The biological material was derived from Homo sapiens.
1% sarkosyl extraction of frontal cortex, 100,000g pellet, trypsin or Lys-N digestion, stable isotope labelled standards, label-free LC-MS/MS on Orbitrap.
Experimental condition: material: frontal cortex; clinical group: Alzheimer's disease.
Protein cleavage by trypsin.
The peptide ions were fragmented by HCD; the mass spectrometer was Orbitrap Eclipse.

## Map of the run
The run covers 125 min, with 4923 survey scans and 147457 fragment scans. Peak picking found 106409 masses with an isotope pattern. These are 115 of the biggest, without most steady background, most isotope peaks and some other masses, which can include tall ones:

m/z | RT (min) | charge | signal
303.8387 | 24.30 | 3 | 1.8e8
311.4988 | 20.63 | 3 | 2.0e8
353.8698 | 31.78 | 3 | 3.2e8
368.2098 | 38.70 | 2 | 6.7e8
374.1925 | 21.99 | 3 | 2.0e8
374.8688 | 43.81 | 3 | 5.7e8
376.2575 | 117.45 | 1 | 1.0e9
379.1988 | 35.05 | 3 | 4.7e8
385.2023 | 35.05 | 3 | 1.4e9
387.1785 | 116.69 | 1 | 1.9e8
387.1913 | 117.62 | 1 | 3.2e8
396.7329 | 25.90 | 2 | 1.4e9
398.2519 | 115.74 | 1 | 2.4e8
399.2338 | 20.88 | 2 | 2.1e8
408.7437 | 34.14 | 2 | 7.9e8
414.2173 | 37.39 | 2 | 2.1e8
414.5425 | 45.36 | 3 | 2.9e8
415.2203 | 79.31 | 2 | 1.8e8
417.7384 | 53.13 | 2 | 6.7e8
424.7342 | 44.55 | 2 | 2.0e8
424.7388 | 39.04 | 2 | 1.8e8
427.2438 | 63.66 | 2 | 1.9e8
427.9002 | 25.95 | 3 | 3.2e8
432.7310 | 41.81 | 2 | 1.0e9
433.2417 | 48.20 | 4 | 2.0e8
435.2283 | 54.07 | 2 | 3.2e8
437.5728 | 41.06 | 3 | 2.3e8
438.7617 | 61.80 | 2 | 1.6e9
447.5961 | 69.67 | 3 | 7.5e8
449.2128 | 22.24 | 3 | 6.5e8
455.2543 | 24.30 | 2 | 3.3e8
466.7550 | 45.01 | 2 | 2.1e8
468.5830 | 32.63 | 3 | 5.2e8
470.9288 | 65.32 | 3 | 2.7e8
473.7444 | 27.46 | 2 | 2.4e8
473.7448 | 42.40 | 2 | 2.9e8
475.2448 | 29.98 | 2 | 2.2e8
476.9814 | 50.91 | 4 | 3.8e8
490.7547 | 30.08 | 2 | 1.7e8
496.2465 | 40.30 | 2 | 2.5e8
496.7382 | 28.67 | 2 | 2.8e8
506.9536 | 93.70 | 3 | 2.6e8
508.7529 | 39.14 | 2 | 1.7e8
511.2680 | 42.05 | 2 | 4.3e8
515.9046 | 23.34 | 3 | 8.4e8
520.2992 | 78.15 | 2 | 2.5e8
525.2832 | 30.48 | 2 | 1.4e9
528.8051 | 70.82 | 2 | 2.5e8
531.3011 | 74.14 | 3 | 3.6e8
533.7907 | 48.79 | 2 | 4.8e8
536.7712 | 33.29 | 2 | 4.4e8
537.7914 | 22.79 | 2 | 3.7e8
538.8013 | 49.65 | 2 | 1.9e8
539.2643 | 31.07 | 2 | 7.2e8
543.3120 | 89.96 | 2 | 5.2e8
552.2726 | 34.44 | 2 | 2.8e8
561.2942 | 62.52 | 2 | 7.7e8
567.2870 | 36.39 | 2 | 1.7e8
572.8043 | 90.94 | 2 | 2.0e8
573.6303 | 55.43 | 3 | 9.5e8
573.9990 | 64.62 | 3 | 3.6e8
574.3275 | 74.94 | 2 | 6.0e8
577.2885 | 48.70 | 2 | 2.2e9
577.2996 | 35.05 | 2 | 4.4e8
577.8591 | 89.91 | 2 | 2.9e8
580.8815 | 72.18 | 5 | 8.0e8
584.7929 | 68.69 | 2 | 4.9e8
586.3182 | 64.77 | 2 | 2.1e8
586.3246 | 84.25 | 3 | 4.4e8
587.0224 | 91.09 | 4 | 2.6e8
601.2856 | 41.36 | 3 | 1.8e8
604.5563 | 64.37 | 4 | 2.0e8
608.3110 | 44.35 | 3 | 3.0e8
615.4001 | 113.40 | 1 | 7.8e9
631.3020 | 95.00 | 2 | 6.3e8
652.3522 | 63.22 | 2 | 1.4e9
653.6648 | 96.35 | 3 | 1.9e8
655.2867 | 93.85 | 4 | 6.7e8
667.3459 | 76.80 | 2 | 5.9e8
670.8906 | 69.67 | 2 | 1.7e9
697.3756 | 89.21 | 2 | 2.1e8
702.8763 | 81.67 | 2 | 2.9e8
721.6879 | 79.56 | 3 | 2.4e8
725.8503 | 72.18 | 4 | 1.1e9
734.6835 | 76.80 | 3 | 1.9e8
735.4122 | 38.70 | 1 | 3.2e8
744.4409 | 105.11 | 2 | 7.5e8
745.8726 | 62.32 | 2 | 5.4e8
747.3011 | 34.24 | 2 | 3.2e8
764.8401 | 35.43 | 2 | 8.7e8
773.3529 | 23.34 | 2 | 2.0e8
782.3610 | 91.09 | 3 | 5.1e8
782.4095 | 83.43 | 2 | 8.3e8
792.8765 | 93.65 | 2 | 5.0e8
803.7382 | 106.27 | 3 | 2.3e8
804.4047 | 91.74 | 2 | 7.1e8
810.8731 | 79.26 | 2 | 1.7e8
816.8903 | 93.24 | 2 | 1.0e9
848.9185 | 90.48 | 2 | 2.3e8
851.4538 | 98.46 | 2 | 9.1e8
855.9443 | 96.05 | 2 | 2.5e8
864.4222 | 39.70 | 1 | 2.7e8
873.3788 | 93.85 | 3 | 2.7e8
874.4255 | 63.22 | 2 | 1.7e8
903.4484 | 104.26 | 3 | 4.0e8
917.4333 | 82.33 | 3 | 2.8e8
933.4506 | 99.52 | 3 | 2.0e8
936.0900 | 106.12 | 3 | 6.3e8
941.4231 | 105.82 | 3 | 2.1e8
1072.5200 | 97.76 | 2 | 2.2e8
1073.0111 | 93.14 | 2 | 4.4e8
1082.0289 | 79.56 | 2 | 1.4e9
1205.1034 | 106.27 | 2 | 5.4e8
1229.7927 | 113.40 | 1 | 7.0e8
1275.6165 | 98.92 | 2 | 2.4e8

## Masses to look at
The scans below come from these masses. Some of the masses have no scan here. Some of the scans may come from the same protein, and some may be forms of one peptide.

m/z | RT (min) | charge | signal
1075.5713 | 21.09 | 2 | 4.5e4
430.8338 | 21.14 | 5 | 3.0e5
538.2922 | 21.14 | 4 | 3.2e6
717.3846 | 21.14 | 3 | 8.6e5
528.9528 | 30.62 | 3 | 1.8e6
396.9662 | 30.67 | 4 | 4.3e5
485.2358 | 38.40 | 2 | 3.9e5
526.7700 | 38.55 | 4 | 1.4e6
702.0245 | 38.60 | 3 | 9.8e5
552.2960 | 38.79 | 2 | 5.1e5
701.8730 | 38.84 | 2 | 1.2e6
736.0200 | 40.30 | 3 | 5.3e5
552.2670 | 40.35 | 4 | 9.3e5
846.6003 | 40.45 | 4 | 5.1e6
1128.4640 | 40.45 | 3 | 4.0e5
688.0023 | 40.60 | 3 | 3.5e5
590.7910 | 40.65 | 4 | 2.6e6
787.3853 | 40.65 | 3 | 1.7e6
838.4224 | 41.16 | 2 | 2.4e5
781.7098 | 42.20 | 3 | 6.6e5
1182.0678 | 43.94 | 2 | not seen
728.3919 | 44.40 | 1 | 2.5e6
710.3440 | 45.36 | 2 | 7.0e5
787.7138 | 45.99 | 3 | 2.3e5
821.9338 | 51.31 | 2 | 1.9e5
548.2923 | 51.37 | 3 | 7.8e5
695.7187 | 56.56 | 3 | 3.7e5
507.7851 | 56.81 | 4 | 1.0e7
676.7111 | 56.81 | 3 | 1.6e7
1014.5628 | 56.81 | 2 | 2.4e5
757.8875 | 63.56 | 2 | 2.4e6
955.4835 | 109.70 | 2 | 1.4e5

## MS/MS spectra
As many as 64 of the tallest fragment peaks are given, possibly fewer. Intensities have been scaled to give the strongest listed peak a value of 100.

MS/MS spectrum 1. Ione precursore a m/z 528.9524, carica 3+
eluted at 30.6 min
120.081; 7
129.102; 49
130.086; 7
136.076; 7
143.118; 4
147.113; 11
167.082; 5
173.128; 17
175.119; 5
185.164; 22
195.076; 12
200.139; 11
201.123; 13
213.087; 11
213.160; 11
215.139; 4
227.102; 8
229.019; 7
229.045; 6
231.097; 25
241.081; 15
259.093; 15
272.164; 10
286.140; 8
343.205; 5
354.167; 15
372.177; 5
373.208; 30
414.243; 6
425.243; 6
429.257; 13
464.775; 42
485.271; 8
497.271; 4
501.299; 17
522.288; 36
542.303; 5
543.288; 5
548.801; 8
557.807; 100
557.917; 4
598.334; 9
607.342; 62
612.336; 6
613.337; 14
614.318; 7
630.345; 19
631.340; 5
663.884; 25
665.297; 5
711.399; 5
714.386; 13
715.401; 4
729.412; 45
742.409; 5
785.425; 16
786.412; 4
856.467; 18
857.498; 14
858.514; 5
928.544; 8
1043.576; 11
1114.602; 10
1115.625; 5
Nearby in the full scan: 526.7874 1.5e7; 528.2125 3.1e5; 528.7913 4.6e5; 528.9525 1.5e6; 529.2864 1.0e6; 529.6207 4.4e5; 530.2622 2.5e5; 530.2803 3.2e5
Identified fragments: 129.10 y1-H2O+, 130.09 y1-NH3+, 147.11 y1+, 185.16 internal LV-CO, 200.14 internal AK, 213.16 internal LV, 227.10 internal PE, 231.10 a2+, 241.08 b2-H2O+, 259.09 b2+, 286.14 internal VAD, 354.17 b3-H2O+, 372.18 b3+, 373.21 y3+, 429.26 y7++, 464.78 y8++, 501.30 y4+, 522.29 y9++, 548.80 y10-H2O++, 557.81 y10++, 598.33 y11-H2O++, 607.34 y11++, 612.34 y5-H2O+, 630.35 y5+, 663.88 y12++, 711.40 y6-H2O+, 729.41 y6+, 857.50 y7+, 928.54 y8+, 1043.58 y9+, 1114.60 y10+
Suggested sequence: EELVADAKVEKPEK
Reliability: high, 99%
Protein: Neurofilament medium polypeptide (NEFM, P07197)

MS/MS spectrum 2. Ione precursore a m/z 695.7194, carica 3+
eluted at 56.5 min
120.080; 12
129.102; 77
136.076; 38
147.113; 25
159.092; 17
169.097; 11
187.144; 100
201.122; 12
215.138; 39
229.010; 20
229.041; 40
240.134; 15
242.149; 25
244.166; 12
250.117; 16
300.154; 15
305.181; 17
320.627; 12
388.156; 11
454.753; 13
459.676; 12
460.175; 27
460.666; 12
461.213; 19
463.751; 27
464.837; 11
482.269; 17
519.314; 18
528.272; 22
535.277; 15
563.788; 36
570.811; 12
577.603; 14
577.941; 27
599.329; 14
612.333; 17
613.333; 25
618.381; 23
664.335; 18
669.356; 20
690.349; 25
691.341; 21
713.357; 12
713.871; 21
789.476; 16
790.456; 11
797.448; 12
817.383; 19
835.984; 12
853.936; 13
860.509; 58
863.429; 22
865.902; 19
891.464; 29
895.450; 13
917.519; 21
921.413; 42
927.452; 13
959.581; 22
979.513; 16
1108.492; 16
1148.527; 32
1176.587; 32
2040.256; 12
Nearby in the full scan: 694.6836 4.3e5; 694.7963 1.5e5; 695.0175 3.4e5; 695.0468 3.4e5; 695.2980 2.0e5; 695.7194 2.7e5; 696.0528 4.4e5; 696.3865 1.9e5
Identified fragments: 120.08 b2-H2O++, 129.10 y1-H2O+, 147.11 y1+, 240.13 b2-NH3+, 242.15 internal AVA, 300.15 internal EAV, 454.75 b8-H2O++, 463.75 b8++, 528.27 b9++, 563.79 b10++, 613.33 b11++, 669.36 b6+, 713.36 b13++, 789.48 y7+, 797.45 b7+, 853.94 b16-H2O++, 860.51 y8+, 959.58 y9+
Suggested sequence: [Carbamidomethyl]-KAESPVKEEAVAEVVTITK
Reliability: low, 40%
Not ruled out: K[Carbamidomethyl]AESPVKEEAVAEVVTITK - very low, 20%; KAE[Carbamidomethyl]SPVKEEAVAEVVTITK - very low, 5%; KAESPVK[Carbamidomethyl]EEAVAEVVTITK - very low, 5%
Protein: Neurofilament medium polypeptide (NEFM, P07197), if the peptide is right

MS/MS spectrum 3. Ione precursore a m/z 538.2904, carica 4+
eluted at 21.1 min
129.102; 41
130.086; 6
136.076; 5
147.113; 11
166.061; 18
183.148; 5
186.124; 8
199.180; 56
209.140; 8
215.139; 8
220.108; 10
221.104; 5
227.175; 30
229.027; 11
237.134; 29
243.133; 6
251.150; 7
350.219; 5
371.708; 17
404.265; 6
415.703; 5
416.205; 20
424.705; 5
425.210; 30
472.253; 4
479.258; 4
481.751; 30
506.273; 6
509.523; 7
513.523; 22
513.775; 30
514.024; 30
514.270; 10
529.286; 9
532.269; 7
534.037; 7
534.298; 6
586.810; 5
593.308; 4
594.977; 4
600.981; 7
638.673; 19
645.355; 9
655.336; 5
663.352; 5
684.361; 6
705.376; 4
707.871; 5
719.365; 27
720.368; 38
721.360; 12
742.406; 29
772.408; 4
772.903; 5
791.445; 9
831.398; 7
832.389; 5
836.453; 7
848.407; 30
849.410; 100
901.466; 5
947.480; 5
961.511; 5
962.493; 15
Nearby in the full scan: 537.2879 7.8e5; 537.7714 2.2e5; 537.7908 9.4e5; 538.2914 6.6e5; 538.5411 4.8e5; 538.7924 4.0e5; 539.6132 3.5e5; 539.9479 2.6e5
Identified fragments: 129.10 y1-H2O+, 130.09 y1-NH3+, 147.11 y1+, 209.14 a2+, 237.13 b2+, 350.22 b3+, 371.71 y6++, 472.25 y12+++, 479.26 b4+, 513.52 y17++++, 513.78 y17++++ 13C, 514.02 y17++++ 13C2, 514.27 y4-H2O+, 532.27 y4+, 534.04 prec-NH3++++, 593.31 y10++, 600.98 y15+++, 638.67 y16+++, 645.36 y5+, 684.36 y17+++, 707.87 y12++, 719.37 b6-NH3+, 742.41 y6+, 772.41 y13++, 772.90 y13++ 13C, 836.45 y14++
Suggested sequence: VHLEKETKEEGKPLQQEK
Reliability: high, 99%
Protein: Neurofilament medium polypeptide (NEFM, P07197)

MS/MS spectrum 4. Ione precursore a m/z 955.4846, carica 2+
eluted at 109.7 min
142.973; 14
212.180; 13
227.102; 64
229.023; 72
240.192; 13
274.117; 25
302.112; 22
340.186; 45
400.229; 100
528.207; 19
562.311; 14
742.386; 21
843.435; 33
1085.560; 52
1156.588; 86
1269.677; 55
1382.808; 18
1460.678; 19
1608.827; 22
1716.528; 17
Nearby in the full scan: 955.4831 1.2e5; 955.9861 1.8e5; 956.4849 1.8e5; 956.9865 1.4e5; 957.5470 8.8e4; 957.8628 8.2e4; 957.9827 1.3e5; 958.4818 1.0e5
Identified fragments: 227.10 internal PE, 274.12 a2+, 302.11 b2+, 340.19 internal PEI, 400.23 y3+, 528.21 b4+, 742.39 y6+, 843.44 y7+, 1085.56 y9+, 1156.59 y10+, 1269.68 y11+
Suggested sequence: DWPEILAELTNLDPQR
Reliability: high, 99%
Protein: Krev interaction trapped protein 1 (KRIT1, O00522)

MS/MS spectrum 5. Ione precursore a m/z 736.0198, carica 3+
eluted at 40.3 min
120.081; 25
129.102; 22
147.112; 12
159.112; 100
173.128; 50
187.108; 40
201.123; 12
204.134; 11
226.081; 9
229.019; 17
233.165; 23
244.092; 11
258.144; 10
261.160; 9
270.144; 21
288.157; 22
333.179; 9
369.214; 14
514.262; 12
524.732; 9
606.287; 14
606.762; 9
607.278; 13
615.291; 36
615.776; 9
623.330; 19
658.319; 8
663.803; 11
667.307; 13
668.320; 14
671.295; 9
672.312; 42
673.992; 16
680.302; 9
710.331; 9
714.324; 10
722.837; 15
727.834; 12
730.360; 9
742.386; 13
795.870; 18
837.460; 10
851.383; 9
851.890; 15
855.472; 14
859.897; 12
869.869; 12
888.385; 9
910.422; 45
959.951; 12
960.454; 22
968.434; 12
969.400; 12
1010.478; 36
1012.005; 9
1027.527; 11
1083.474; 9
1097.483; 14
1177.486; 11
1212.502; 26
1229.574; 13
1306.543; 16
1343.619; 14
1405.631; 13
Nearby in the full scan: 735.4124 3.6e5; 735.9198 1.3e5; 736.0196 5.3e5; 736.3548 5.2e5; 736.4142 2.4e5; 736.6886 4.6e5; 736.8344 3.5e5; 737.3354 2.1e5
Identified fragments: 120.08 imm(F), 129.10 y1-H2O+, 147.11 y1+, 159.11 a2+, 187.11 b2+, 258.14 y2-H2O+, 270.14 b3-H2O+, 288.16 b3+, 369.21 b4-H2O+, 524.73 y8++, 673.99 y16+++, 795.87 y12++, 851.38 y13-NH3++, 851.89 y13-NH3++ 13C, 859.90 y13++, 910.42 y14++, 959.95 y15++, 960.45 y15++ 13C, 1010.48 y16++, 1177.49 y9+, 1306.54 y10+, 1405.63 y11+
Suggested sequence: SVTVTQK[Carbamidomethyl]VEEHEETFEEK
Reliability: fairly high, 85%
Protein: Neurofilament medium polypeptide (NEFM, P07197)

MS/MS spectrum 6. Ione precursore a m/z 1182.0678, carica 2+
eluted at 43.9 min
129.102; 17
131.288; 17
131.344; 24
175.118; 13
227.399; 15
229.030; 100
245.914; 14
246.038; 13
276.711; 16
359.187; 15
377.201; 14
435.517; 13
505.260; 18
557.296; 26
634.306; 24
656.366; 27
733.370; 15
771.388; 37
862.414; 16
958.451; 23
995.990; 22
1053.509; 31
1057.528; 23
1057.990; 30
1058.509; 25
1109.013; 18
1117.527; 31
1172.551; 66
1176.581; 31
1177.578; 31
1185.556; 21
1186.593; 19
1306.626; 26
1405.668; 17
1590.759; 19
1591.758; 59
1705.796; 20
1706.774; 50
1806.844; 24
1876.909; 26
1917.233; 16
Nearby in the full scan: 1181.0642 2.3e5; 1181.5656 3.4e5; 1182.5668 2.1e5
Identified fragments: 129.10 y1-H2O+, 359.19 y3-H2O+, 377.20 y3+, 505.26 y4+, 557.30 b5+, 634.31 y5+, 656.37 b6+, 733.37 y6+, 771.39 b7+, 862.41 y7+, 1172.55 prec-NH3++, 1176.58 y10+, 1177.58 y10+ 13C, 1185.56 b11+, 1590.76 y14+, 1591.76 y14+ 13C, 1705.80 y15+
Suggested sequence: KEDIAVN[Deamidated]GEVEGKEEVEQETK via the M+2 peak
Reliability: fairly high, 90%
Protein: Neurofilament medium polypeptide (NEFM, P07197)

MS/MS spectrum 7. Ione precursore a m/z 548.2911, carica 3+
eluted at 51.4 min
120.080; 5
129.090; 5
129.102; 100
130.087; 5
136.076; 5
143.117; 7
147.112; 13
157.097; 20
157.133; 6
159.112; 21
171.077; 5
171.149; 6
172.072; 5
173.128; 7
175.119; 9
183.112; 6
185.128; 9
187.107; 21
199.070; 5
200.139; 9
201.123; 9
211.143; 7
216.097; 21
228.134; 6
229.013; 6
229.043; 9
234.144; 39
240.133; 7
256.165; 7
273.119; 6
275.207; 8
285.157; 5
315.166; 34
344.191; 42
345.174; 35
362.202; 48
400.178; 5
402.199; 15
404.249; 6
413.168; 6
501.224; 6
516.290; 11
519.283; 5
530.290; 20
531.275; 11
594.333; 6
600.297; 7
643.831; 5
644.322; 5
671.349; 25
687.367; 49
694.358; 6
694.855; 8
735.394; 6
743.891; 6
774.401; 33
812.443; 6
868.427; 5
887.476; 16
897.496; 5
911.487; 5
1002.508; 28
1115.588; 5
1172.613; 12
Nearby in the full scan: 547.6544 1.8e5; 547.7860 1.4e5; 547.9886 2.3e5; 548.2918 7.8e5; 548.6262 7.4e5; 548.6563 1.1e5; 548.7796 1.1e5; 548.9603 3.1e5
Identified fragments: 129.10 a2+, 130.09 y1-NH3+, 147.11 y1+, 157.10 b2+, 172.07 internal NG, 173.13 internal VT-CO, 183.11 internal VT-H2O, 201.12 internal VT, 216.10 internal TN, 256.17 b3+, 273.12 internal TNG, 275.21 y2+, 285.16 internal NGL, 315.17 internal VTN, 344.19 y6++, 404.25 y3+, 413.17 internal PADE, 519.28 y4+, 643.83 y12++, 687.37 y6+, 694.36 y13++, 694.86 y13++ 13C, 743.89 y14++, 774.40 y7+, 887.48 y8+, 1002.51 y9+, 1115.59 y10+, 1172.61 y11+
Suggested sequence: GVVTNGLDLSPADEKK
Reliability: high, 99%
Protein: Neurofilament medium polypeptide (NEFM, P07197)

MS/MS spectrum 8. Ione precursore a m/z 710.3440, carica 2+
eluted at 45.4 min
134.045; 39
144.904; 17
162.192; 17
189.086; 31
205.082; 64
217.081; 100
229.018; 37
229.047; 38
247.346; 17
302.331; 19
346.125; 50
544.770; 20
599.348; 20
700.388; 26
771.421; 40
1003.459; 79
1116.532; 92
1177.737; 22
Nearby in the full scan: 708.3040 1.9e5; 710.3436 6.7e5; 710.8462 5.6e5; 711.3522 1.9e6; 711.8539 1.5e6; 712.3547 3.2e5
Identified fragments: 134.05 y1+, 189.09 a2+, 205.08 y2+, 217.08 b2+, 346.13 b3+, 1003.46 b9+, 1116.53 b10+
Suggested sequence: SEEVATKEELVAD
Reliability: high, 99%
Protein: Neurofilament medium polypeptide (NEFM, P07197)

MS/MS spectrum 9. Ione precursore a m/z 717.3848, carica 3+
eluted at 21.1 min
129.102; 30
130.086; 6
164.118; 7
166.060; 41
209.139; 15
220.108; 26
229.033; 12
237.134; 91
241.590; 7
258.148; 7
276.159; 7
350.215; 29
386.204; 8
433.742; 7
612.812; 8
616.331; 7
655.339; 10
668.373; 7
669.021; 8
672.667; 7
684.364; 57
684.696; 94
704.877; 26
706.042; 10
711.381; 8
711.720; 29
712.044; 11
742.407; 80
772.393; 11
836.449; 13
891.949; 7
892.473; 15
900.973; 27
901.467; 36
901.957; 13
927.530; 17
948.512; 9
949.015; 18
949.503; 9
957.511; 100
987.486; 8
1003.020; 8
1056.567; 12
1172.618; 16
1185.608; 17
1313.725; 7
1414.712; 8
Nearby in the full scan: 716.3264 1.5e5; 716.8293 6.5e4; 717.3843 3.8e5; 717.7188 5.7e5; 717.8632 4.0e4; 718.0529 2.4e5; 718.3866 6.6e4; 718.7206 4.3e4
The same neutral mass as scan 3, in a different charge state and at about the same time. The peaks in common include scan 3's b2+, b3+, y6+, y13++, y14++ and y17+++.
Identified fragments: 129.10 y1-H2O+, 130.09 y1-NH3+, 209.14 a2+, 237.13 b2+, 258.15 y2-H2O+, 276.16 y2+, 350.22 b3+, 386.20 y3-H2O+, 684.36 y17+++, 684.70 y17+++ 13C, 704.88 b12++, 711.38 prec-H2O+++, 711.72 prec-NH3+++, 742.41 y6+, 772.39 y13++, 836.45 y14++, 891.95 y15-H2O++, 892.47 y15-NH3++, 900.97 y15++, 901.47 y15++ 13C, 927.53 y8+, 948.51 b8-NH3+, 949.02 y16-NH3++, 957.51 y16++, 1056.57 y9+, 1185.61 y10+, 1313.73 y11+
Suggested sequence: VHLEKETKEEGKPLQQEK
Reliability: high, 99%
Protein: Neurofilament medium polypeptide (NEFM, P07197)

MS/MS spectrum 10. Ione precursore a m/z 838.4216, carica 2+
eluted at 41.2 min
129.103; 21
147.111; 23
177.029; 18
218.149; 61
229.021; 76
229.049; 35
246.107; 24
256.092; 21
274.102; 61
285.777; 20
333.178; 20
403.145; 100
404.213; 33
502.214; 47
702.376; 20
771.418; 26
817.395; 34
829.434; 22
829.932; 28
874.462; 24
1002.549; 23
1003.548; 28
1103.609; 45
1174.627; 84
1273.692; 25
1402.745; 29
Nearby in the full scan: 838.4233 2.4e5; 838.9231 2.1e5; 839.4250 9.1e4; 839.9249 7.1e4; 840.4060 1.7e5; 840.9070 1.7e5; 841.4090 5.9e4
Identified fragments: 129.10 y1-H2O+, 147.11 y1+, 218.15 y2+, 246.11 a2+, 256.09 b2-H2O+, 274.10 b2+, 333.18 y3+, 403.15 b3+, 404.21 y4+, 502.21 b4+, 829.43 prec-H2O++, 829.93 prec-H2O++ 13C, 874.46 y8+, 1002.55 y9+, 1003.55 y9+ 13C, 1103.61 y10+, 1174.63 y11+, 1273.69 y12+, 1402.75 y13+
Suggested sequence: [Carbamidomethyl]-SEEVATKEELVADAK
Reliability: medium, 65%
Not ruled out: SE[Carbamidomethyl]EVATKEELVADAK - very low, 5%
Protein: Neurofilament medium polypeptide (NEFM, P07197), if the peptide is right

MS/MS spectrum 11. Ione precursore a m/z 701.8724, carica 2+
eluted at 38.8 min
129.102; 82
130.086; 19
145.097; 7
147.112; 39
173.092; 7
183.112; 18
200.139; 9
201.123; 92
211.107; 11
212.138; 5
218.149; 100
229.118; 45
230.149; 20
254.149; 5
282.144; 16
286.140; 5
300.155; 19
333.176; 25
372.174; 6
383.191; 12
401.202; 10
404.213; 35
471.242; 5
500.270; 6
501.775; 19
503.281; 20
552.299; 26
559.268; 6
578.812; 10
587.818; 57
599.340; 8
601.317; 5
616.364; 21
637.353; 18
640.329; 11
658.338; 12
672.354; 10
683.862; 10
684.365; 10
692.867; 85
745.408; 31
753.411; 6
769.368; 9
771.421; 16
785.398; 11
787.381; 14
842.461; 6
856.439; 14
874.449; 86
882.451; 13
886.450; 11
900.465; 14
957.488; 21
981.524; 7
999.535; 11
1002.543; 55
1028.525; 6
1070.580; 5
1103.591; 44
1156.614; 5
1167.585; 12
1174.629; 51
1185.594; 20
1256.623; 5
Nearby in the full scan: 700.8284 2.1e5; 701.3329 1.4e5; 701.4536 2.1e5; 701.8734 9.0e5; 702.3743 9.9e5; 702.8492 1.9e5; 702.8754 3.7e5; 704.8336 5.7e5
Identified fragments: 129.10 y1-H2O+, 130.09 y1-NH3+, 145.10 internal AT-CO, 147.11 y1+, 173.09 internal AT, 200.14 y2-H2O+, 201.12 a2+, 211.11 b2-H2O+, 212.14 internal TK-H2O, 218.15 y2+, 229.12 b2+, 230.15 internal TK, 282.14 b3-H2O+, 286.14 internal VAD, 300.16 b3+, 333.18 y3+, 372.17 internal EEL, 383.19 b4-H2O+, 401.20 b4+, 404.21 y4+, 471.24 internal EELV, 500.27 b9++, 501.78 y9++, 503.28 y5+, 552.30 y10++, 578.81 y11-H2O++, 587.82 y11++, 599.34 y6-NH3+, 616.36 y6+, 637.35 y12++, 640.33 b6-H2O+, 658.34 b6+, 692.87 prec-H2O++, 745.41 y7+, 769.37 b7-H2O+, 787.38 b7+, 856.44 y8-H2O+, 874.45 y8+, 882.45 b8-H2O+, 900.47 b8+, 981.52 b9-H2O+, 999.54 b9+, 1002.54 y9+, 1070.58 b10+, 1103.59 y10+, 1156.61 y11-H2O+, 1167.59 b11-H2O+, 1174.63 y11+, 1185.59 b11+, 1256.62 b12+
Suggested sequence: EVATKEELVADAK
Reliability: high, 99%
Protein: Neurofilament medium polypeptide (NEFM, P07197)

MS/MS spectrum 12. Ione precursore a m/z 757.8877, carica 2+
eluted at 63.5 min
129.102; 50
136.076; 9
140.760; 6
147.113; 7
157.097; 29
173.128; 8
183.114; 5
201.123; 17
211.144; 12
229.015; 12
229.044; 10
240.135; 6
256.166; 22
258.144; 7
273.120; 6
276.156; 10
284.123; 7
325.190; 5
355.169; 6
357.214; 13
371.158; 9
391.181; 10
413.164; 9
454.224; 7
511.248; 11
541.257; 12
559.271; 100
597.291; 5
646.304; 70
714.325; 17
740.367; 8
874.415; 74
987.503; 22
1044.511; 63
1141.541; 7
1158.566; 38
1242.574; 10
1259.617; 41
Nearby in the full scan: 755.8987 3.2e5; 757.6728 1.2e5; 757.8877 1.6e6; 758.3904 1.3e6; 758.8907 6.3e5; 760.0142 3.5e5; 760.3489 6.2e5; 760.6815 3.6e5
Relative to scan 7, this peptide measures about 128.09 Da lighter. The peaks in common include scan 7's b2+, b3+ and y1+. Shifted by that mass: that scan's y3+ to 276.16 (y2+ here), y4+ to 391.18 (y3+ here), y6+ to 559.27 (y5+ here), y7+ to 646.30 (y6+ here), y9+ to 874.42 (y8+ here).
Identified fragments: 129.10 a2+, 147.11 y1+, 157.10 b2+, 173.13 internal VT-CO, 183.11 internal VT-H2O, 201.12 internal VT, 256.17 b3+, 258.14 y2-H2O+, 273.12 internal TNG, 276.16 y2+, 284.12 internal PAD, 357.21 b4+, 371.16 internal SPAD, 391.18 y3+, 413.16 internal PADE, 454.22 b5-NH3+, 511.25 b6-NH3+, 541.26 y5-H2O+, 559.27 y5+, 646.30 y6+, 874.42 y8+, 987.50 y9+, 1044.51 y10+, 1141.54 y11-NH3+, 1158.57 y11+, 1242.57 y12-NH3+, 1259.62 y12+
Suggested sequence: GVVTNGLDLSPADEK
Reliability: high, 99%
Protein: Neurofilament medium polypeptide (NEFM, P07197)

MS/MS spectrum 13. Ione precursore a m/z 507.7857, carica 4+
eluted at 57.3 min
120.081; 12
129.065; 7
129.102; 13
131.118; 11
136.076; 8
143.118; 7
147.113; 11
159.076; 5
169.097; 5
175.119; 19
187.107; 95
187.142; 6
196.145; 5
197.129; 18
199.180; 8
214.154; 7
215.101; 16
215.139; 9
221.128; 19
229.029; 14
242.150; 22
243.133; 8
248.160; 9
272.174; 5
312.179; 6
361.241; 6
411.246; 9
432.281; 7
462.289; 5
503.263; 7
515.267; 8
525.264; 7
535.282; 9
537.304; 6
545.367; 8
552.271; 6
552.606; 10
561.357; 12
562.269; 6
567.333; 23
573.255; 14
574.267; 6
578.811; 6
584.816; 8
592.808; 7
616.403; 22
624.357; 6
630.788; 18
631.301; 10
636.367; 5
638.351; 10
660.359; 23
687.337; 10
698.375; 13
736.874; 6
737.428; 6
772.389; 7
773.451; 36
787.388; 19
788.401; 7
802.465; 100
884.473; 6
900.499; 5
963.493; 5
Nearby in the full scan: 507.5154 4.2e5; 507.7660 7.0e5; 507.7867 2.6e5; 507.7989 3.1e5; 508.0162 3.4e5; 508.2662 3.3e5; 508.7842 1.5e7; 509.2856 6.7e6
Identified fragments: 129.10 y1-H2O+, 147.11 y1+, 248.16 y2+, 272.17 y5-H2O++, 361.24 y3+, 462.29 y4+, 535.28 b10++, 561.36 y5+, 584.82 b11++
Suggested sequence: KAESPVKEEAVAEVVTITK
Reliability: fairly high, 90%
Protein: Neurofilament medium polypeptide (NEFM, P07197)

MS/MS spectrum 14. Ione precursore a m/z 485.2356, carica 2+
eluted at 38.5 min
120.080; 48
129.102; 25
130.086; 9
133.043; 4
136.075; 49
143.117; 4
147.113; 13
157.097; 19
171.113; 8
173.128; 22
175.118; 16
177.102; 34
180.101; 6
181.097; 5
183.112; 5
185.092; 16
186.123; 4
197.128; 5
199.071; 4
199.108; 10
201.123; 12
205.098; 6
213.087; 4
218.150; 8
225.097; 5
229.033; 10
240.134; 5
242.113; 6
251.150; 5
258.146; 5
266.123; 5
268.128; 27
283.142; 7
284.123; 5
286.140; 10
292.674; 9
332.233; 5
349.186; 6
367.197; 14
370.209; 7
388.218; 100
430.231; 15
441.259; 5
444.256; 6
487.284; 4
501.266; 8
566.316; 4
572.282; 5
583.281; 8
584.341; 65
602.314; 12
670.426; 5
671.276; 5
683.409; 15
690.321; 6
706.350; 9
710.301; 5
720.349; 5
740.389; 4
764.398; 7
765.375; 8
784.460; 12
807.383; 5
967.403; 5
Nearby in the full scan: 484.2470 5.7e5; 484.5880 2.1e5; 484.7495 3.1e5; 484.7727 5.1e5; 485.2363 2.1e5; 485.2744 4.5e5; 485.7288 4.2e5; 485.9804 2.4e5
Identified fragments: 120.08 imm(F), 129.10 y1-H2O+, 130.09 y1-NH3+, 136.08 imm(Y), 147.11 y1+, 177.10 a2+, 201.12 y2-NH3+, 205.10 b2+, 218.15 y2+, 284.12 internal APD, 430.23 y4+, 501.27 y5+, 602.31 y6+, 765.38 y7+
Suggested sequence: GFYTAPDAK
Reliability: high, 99%
Protein: Krev interaction trapped protein 1 (KRIT1, O00522)

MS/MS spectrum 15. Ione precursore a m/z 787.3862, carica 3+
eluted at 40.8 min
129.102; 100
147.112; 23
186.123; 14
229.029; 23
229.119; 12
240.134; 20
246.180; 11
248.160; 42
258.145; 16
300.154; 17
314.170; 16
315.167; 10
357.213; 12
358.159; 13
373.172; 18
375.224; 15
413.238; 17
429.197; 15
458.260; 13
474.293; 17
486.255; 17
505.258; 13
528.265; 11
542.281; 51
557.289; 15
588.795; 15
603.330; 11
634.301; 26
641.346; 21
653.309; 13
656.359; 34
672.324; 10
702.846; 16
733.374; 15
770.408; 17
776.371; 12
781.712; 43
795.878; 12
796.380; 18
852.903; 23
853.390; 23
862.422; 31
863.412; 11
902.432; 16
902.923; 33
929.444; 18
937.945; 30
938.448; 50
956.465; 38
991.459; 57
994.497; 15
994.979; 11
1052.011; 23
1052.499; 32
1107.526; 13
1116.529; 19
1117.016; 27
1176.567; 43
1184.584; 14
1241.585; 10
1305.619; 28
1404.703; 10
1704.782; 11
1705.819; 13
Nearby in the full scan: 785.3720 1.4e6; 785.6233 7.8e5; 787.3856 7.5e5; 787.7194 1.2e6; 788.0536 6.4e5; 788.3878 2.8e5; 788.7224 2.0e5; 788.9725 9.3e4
Identified fragments: 129.10 y1-H2O+, 147.11 y1+, 186.12 internal GK, 229.12 internal DI, 240.13 b2-H2O+, 248.16 y2+, 258.15 b2+, 300.15 internal DIA, 315.17 internal EGK, 358.16 internal EDI, 373.17 b3+, 429.20 internal EDIA, 458.26 a4+, 486.26 b4+, 505.26 y4+, 528.27 b10++, 557.29 b5+, 588.80 y10++, 634.30 y5+, 653.31 y11++, 656.36 b6+, 702.85 y12++, 733.37 y6+, 770.41 b7+, 781.71 prec-NH3+++, 795.88 y14++, 796.38 y14++ 13C, 852.90 y15++, 862.42 y7+, 902.43 y16++, 929.44 y17-NH3++, 937.95 y17++, 938.45 b9-H2O+, 956.47 b9+, 991.46 y8+, 994.50 y18++, 1052.01 y19++, 1107.53 b20++, 1116.53 y20++, 1176.57 y10+, 1184.58 b11+, 1241.59 b12+, 1305.62 y11+, 1404.70 y12+, 1704.78 y15+
Suggested sequence: KEDIAVNGEVEGKEEVEQETK
Reliability: high, 99%
Protein: Neurofilament medium polypeptide (NEFM, P07197)

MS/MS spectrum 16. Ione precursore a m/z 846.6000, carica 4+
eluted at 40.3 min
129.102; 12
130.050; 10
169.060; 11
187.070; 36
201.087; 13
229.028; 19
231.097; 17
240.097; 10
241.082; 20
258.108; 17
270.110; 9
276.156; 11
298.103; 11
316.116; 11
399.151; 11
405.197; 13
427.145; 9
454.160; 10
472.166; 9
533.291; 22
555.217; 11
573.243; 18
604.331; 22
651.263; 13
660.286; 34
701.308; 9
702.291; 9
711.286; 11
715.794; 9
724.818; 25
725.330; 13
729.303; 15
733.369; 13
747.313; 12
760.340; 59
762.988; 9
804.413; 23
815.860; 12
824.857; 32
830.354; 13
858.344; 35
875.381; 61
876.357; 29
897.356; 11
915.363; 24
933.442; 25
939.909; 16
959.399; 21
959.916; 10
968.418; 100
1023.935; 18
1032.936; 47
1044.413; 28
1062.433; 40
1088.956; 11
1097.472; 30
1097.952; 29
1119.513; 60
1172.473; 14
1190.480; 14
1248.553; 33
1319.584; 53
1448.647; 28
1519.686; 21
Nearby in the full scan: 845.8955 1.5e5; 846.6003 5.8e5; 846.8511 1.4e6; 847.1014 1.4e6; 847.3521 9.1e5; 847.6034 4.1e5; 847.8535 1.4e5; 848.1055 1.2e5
Identified fragments: 129.10 y1-H2O+, 169.06 b2-H2O+, 187.07 b2+, 201.09 internal EA, 231.10 internal ET, 240.10 internal EQ-H2O, 258.11 internal EQ, 276.16 y2+, 298.10 internal EEG-H2O, 316.12 internal EEG, 405.20 y3+, 472.17 b5-H2O+, 533.29 y4+, 604.33 y5+, 651.26 b12-H2O++, 715.79 b13-H2O++, 724.82 y13++, 729.30 b7-H2O+, 733.37 y6+, 747.31 b7+, 760.34 y14++, 804.41 y7+, 815.86 y15-H2O++, 824.86 y15++, 858.34 b8-H2O+, 875.38 y16++, 876.36 b8+, 915.36 b9-H2O+, 933.44 y8+, 939.91 y17++, 959.40 y18-H2O++, 959.92 y18-NH3++, 968.42 y18++, 1023.94 y19-H2O++, 1032.94 y19++, 1044.41 b10-H2O+, 1062.43 b10+, 1088.96 y20-NH3++, 1097.47 y20++, 1119.51 y10+, 1172.47 b11-H2O+, 1190.48 b11+, 1248.55 y11+, 1319.58 y12+, 1448.65 y13+, 1519.69 y14+
Suggested sequence: EGSSEKEEGEQEEGETEAEAEGEEAEAKEEK
Reliability: high, 99%
Protein: Neurofilament medium polypeptide (NEFM, P07197)

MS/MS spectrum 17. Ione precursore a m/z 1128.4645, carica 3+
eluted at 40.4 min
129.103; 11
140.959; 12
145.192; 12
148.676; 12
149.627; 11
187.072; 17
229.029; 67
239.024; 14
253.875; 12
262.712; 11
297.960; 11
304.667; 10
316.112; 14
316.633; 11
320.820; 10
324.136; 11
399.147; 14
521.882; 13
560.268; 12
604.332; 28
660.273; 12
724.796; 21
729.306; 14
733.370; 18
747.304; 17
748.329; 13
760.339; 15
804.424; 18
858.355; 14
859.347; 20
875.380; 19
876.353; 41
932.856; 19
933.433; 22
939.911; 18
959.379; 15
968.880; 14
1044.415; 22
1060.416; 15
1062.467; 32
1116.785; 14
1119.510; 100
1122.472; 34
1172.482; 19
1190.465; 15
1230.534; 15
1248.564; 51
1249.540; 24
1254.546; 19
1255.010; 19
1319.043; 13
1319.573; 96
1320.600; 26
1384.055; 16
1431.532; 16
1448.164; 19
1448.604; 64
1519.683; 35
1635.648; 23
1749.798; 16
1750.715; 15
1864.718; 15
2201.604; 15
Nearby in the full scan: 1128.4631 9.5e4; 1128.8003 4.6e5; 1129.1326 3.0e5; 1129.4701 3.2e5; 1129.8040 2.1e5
Same neutral mass as scan 16, at another charge and at about the same time. The peaks in common include that scan's y7+, y10+, y11+, y12+, y14+, y14++, y16++ and y17++.
Identified fragments: 129.10 y1-H2O+, 187.07 b2+, 316.11 internal EEG, 560.27 y10++, 604.33 y5+, 660.27 b12++, 724.80 b13++, 729.31 b7-H2O+, 733.37 y6+, 747.30 b7+, 760.34 y14++, 804.42 y7+, 858.36 b8-H2O+, 859.35 b8-NH3+, 875.38 y16++, 876.35 b8+, 932.86 b17++, 939.91 y17++, 959.38 b18-H2O++, 1044.42 b10-H2O+, 1119.51 y10+, 1122.47 prec-H2O+++, 1172.48 b11-H2O+, 1190.47 b11+, 1230.53 y11-H2O+, 1248.56 y11+, 1254.55 y23++, 1319.04 y24++, 1319.57 y12+, 1431.53 b13-NH3+, 1519.68 y14+, 1749.80 y16+, 1864.72 b17+
Suggested sequence: EGSSEKEEGEQEEGETEAEAEGEEAEAKEEK
Reliability: high, 99%
Protein: Neurofilament medium polypeptide (NEFM, P07197)

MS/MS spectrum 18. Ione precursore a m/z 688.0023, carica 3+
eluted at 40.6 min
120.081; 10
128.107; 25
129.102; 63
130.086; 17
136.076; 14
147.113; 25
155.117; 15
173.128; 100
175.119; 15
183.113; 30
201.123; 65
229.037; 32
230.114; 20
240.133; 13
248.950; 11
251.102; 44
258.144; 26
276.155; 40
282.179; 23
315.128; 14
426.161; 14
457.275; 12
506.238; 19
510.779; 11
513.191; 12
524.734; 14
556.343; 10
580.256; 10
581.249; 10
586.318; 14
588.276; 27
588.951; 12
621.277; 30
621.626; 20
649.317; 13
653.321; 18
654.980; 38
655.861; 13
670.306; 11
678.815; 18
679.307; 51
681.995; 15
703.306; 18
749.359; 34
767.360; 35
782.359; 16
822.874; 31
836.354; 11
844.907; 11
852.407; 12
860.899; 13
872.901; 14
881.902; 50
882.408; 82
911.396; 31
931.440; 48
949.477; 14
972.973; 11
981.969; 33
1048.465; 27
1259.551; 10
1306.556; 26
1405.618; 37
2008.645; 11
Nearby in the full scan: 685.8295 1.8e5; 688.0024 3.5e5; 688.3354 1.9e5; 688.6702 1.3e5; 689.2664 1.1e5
Compared with scan 5, the neutral mass is about 144.05 Da lighter. Recurring here: that scan's y1+, y8++, y10+ and y11+.
Identified fragments: 120.08 imm(F), 129.10 y1-H2O+, 130.09 y1-NH3+, 147.11 y1+, 173.13 a2+, 183.11 b2-H2O+, 201.12 b2+, 230.11 internal TQ, 258.14 y2-H2O+, 276.16 y2+, 282.18 b3-H2O+, 457.28 internal VTQK, 524.73 y8++, 580.26 y9-H2O++, 588.28 y14+++, 653.32 y5+, 654.98 y16+++, 682.00 prec-H2O+++, 703.31 y11++, 767.36 y12++, 782.36 y6+, 822.87 y13-NH3++, 872.90 y14-H2O++, 881.90 y14++, 882.41 y14++ 13C, 911.40 y7+, 931.44 y15++, 972.97 y16-H2O++, 981.97 y16++, 1048.47 y8+, 1306.56 y10+, 1405.62 y11+
Suggested sequence: VTVTQKVEEHEETFEEK
Reliability: high, 99%
Protein: Neurofilament medium polypeptide (NEFM, P07197)

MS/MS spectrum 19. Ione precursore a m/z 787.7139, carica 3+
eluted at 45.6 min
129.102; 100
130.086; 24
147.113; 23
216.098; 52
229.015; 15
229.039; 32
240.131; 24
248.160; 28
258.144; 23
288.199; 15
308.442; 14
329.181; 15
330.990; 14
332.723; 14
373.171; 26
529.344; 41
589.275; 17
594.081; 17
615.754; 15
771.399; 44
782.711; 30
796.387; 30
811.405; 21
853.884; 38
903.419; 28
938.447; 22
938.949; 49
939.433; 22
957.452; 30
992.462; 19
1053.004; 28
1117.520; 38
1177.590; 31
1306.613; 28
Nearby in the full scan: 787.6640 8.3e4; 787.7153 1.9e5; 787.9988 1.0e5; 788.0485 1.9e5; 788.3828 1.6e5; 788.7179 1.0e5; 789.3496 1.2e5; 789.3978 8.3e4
Against scan 15, this peptide measures about 0.98 Da heavier. The peaks in common include scan 15's b2+, b3+, y1+ and y2+. Shifted by that mass, divided by the ion's charge: scan 15's b9+ to 957.45, y17++ to 938.45.
Identified fragments: 129.10 y1-H2O+, 130.09 y1-NH3+, 147.11 y1+, 240.13 b2-H2O+, 248.16 y2+, 258.14 b2+, 373.17 b3+, 938.45 y17++, 939.43 b9-H2O+, 957.45 b9+
Suggested sequence: KEDIAVN[Deamidated]GEVEGKEEVEQETK
Reliability: fairly high, 90%
Protein: Neurofilament medium polypeptide (NEFM, P07197)

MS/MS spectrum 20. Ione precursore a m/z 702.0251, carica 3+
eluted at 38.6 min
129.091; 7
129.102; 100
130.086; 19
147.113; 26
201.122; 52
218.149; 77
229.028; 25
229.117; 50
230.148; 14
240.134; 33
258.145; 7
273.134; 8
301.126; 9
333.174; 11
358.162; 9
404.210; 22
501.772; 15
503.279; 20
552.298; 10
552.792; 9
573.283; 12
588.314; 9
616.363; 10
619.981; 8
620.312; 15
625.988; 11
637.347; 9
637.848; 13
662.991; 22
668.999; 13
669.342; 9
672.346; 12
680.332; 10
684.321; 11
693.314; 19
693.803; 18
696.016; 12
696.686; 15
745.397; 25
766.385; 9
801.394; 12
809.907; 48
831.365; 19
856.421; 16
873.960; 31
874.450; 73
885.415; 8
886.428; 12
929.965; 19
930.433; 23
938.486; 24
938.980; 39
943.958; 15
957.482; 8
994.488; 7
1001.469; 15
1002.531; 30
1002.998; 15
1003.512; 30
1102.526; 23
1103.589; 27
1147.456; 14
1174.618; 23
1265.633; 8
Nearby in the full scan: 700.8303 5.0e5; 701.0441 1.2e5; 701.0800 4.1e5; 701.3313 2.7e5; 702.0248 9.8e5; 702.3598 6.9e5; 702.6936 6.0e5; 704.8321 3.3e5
Relative to scan 11, this peptide measures about 701.32 Da heavier. Recurring here: scan 11's y7+, y8+, y9+, y9++, y10+, y10++, y11+ and y12++. Shifted by that mass, divided by the ion's charge: scan 11's b2+ to 930.43 (b8+ here), b3+ to 1001.47 (b9+ here), b4+ to 1102.53 (b10+ here), y11++ to 938.49 (y17++ here).
Identified fragments: 129.10 y1-H2O+, 130.09 y1-NH3+, 147.11 y1+, 201.12 a2+, 218.15 y2+, 229.12 b2+, 230.15 internal TK, 240.13 internal EK-H2O, 258.15 internal EK, 333.17 y3+, 358.16 b3+, 404.21 y4+, 501.77 y9++, 503.28 y5+, 552.30 y10++, 573.28 b5+, 616.36 y6+, 625.99 y17+++, 637.35 y12++, 637.85 y12++ 13C, 669.00 y18+++, 680.33 b12++, 684.32 b6-H2O+, 696.02 prec-H2O+++, 745.40 y7+, 766.39 y14++, 801.39 b14++, 809.91 y15++, 831.37 b7+, 856.42 y8-H2O+, 873.96 y16++, 874.45 y8+, 929.97 y17-NH3++, 930.43 b8+, 938.49 y17++, 938.98 y17++ 13C, 943.96 b17++, 994.49 y18-NH3++, 1001.47 b9+, 1002.53 y9+, 1003.00 y18++, 1102.53 b10+, 1103.59 y10+, 1174.62 y11+
Suggested sequence: VEEKSEEVATKEELVADAK
Reliability: high, 99%
Protein: Neurofilament medium polypeptide (NEFM, P07197)

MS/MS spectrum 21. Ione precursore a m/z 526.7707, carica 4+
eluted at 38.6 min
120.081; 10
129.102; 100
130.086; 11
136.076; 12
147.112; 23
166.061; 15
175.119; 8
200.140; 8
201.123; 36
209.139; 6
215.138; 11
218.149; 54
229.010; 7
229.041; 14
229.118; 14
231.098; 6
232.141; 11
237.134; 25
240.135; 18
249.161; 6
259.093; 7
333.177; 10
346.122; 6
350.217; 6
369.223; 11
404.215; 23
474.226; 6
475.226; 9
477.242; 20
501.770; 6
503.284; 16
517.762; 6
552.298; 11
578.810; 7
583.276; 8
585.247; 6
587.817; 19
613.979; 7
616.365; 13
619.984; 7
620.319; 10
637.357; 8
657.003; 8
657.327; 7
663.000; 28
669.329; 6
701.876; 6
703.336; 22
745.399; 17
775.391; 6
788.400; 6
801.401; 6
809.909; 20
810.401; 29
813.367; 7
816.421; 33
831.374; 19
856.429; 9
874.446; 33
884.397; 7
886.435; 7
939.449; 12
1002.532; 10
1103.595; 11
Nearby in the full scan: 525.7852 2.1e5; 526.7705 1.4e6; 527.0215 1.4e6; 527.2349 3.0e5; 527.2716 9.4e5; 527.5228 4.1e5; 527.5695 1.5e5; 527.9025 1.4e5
The same neutral mass as scan 20, at another charge and at about the same time. Recurring here: scan 20's y7+, y8+, y9+, y9++, y10+, y10++, y12++ and y15++.
Identified fragments: 129.10 y1-H2O+, 130.09 y1-NH3+, 147.11 y1+, 200.14 y2-H2O+, 201.12 a2+, 218.15 y2+, 229.12 b2+, 231.10 internal EE-CO, 259.09 internal EE, 333.18 y3+, 346.12 internal SEE, 404.22 y4+, 501.77 y9++, 503.28 y5+, 552.30 y10++, 578.81 y11-H2O++, 587.82 y11++, 616.37 y6+, 637.36 y12++, 701.88 y13++, 745.40 y7+, 801.40 b14++, 809.91 y15++, 813.37 b7-H2O+, 831.37 b7+, 856.43 y8-H2O+, 874.45 y8+, 886.44 b16++, 1002.53 y9+, 1103.60 y10+
Suggested sequence: VEEKSEEVATKEELVADAK
Reliability: high, 99%
Protein: Neurofilament medium polypeptide (NEFM, P07197)
Looks chimeric with: VHIDIGADGR (2+), giving 175.12 y1+, 232.14 y2+, 237.13 b2+, 350.22 b3+, 475.23 y5+, 703.34 y7+, 816.42 y8+

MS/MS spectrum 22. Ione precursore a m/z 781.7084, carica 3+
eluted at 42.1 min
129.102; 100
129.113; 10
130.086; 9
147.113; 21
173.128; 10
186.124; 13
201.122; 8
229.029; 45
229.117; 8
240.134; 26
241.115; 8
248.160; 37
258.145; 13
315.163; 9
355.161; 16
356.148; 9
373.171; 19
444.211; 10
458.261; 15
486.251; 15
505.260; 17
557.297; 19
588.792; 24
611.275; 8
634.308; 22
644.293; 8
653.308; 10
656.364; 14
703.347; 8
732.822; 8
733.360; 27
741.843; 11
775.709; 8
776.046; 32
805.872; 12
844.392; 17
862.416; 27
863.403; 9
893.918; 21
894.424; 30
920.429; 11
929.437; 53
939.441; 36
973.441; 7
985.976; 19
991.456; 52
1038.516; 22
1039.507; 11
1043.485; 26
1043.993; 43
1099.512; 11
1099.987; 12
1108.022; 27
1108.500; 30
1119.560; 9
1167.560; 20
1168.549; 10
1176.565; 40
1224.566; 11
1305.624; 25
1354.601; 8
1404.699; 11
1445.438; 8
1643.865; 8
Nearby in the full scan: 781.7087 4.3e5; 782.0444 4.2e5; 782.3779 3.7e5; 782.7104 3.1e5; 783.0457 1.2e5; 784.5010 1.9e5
Relative to scan 15, this peptide measures about 17.03 Da lighter. The peaks in common include scan 15's y6+, y7+, y8+, y10+, y10++, y11+, y11++ and y12+. Shifted by that mass, divided by the ion's charge: scan 15's b9+ to 939.44, b11+ to 1167.56, b12+ to 1224.57, y15++ to 844.39, y16++ to 893.92.
Identified fragments: 129.10 y1-H2O+, 130.09 y1-NH3+, 147.11 y1+, 186.12 internal GK, 201.12 internal DI-CO, 229.12 internal DI, 240.13 b2-H2O+, 241.12 b2-NH3+, 248.16 y2+, 258.15 b2+, 355.16 b3-H2O+, 356.15 b3-NH3+, 373.17 b3+, 444.21 internal EGKE, 458.26 a4+, 486.25 b4+, 505.26 y4+, 557.30 b5+, 588.79 y10++, 634.31 y5+, 653.31 y11++, 656.36 b6+, 733.36 y6+, 775.71 prec-H2O+++, 776.05 prec-NH3+++, 805.87 b15++, 844.39 y15++, 862.42 y7+, 893.92 y16++, 894.42 y16++ 13C, 920.43 y17-H2O++, 929.44 y17++, 939.44 b9+, 973.44 y8-H2O+, 985.98 y18++, 991.46 y8+, 1038.52 b10+, 1043.49 y19++, 1043.99 y19++ 13C, 1099.51 y20-NH3++, 1108.02 y20++, 1119.56 y9+, 1167.56 b11+, 1176.57 y10+, 1224.57 b12+, 1305.62 y11+, 1404.70 y12+
Suggested sequence: KEDIAVN[Ammonia-loss]GEVEGKEEVEQETK
Reliability: medium, 70%
Protein: Neurofilament medium polypeptide (NEFM, P07197), if the peptide is right

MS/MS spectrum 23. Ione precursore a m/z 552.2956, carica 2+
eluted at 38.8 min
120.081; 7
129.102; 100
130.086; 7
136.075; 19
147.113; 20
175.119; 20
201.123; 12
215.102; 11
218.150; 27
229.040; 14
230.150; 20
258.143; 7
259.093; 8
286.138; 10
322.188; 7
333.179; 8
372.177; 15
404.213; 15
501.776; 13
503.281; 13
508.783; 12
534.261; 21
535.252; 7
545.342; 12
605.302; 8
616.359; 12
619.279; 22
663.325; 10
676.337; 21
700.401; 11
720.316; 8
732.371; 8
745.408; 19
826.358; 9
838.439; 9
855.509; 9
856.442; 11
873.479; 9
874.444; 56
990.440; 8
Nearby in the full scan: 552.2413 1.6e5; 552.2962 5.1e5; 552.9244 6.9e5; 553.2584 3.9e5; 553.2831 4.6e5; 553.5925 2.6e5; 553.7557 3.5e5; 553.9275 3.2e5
Against scan 11, this peptide measures about 299.15 Da lighter. The peaks in common include scan 11's y2+, y3+, y4+, y5+, y6+, y7+, y8+ and y9++.
Identified fragments: 129.10 y1-H2O+, 130.09 y1-NH3+, 147.11 y1+, 201.12 y2-NH3+, 218.15 y2+, 230.15 b2+, 286.14 internal VAD, 333.18 y3+, 372.18 internal EEL, 404.21 y4+, 501.78 y9++, 503.28 y5+, 616.36 y6+, 745.41 y7+, 856.44 y8-H2O+, 874.44 y8+
Suggested sequence: TKEELVADAK
Reliability: fairly high, 90%
Protein: Neurofilament medium polypeptide (NEFM, P07197)

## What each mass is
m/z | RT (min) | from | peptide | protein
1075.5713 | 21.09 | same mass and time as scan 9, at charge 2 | VHLEKETKEEGKPLQQEK | NEFM
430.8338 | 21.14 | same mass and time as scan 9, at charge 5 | VHLEKETKEEGKPLQQEK | NEFM
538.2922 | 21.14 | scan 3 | VHLEKETKEEGKPLQQEK | NEFM
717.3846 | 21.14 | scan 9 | VHLEKETKEEGKPLQQEK | NEFM
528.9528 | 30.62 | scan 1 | EELVADAKVEKPEK | NEFM
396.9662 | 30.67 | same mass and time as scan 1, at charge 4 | EELVADAKVEKPEK | NEFM
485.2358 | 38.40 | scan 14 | GFYTAPDAK | KRIT1
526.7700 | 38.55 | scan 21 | VEEKSEEVATKEELVADAK | NEFM
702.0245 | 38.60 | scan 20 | VEEKSEEVATKEELVADAK | NEFM
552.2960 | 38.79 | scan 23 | TKEELVADAK | NEFM
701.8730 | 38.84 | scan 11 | EVATKEELVADAK | NEFM
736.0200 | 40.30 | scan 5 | SVTVTQK[Carbamidomethyl]VEEHEETFEEK | NEFM
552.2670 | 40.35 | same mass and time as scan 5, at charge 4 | SVTVTQK[Carbamidomethyl]VEEHEETFEEK | NEFM
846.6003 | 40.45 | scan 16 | EGSSEKEEGEQEEGETEAEAEGEEAEAKEEK | NEFM
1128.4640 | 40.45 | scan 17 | EGSSEKEEGEQEEGETEAEAEGEEAEAKEEK | NEFM
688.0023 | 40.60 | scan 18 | VTVTQKVEEHEETFEEK | NEFM
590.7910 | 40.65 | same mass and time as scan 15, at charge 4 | KEDIAVNGEVEGKEEVEQETK | NEFM
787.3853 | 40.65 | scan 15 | KEDIAVNGEVEGKEEVEQETK | NEFM
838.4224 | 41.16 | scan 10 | [Carbamidomethyl]-SEEVATKEELVADAK (uncertain) | NEFM, if the peptide is right
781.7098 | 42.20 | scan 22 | KEDIAVN[Ammonia-loss]GEVEGKEEVEQETK (uncertain) | NEFM, if the peptide is right
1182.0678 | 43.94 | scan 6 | KEDIAVN[Deamidated]GEVEGKEEVEQETK via the M+2 peak | NEFM
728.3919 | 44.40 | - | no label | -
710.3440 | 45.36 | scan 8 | SEEVATKEELVAD | NEFM
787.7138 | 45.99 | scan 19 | KEDIAVN[Deamidated]GEVEGKEEVEQETK | NEFM
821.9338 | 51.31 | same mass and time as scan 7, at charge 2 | GVVTNGLDLSPADEKK | NEFM
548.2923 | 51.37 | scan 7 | GVVTNGLDLSPADEKK | NEFM
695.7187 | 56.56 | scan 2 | [Carbamidomethyl]-KAESPVKEEAVAEVVTITK (only a guess) | NEFM, if the peptide is right
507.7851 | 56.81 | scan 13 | KAESPVKEEAVAEVVTITK | NEFM
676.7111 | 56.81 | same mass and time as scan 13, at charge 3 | KAESPVKEEAVAEVVTITK | NEFM
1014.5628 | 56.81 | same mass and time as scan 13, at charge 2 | KAESPVKEEAVAEVVTITK | NEFM
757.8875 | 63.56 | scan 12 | GVVTNGLDLSPADEK | NEFM
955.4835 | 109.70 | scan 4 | DWPEILAELTNLDPQR | KRIT1

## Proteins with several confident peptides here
- Scans 1, 3, 5, 6, 7, 8, 9, 11, 12, 13, 15, 16, 17, 18, 19, 20, 21 and 23: 13 peptides of Neurofilament medium polypeptide (NEFM, P07197). These scans cover residues 556-586, 588-612, 733-751, 755-772, 797-817, 828-843 and 876-893 of its 916 residues. Scans 2, 10 and 22 may belong here too.
- Scans 4 and 14: 2 peptides of Krev interaction trapped protein 1 (KRIT1, O00522). These scans cover residues 486-501 and 542-550 of its 736 residues.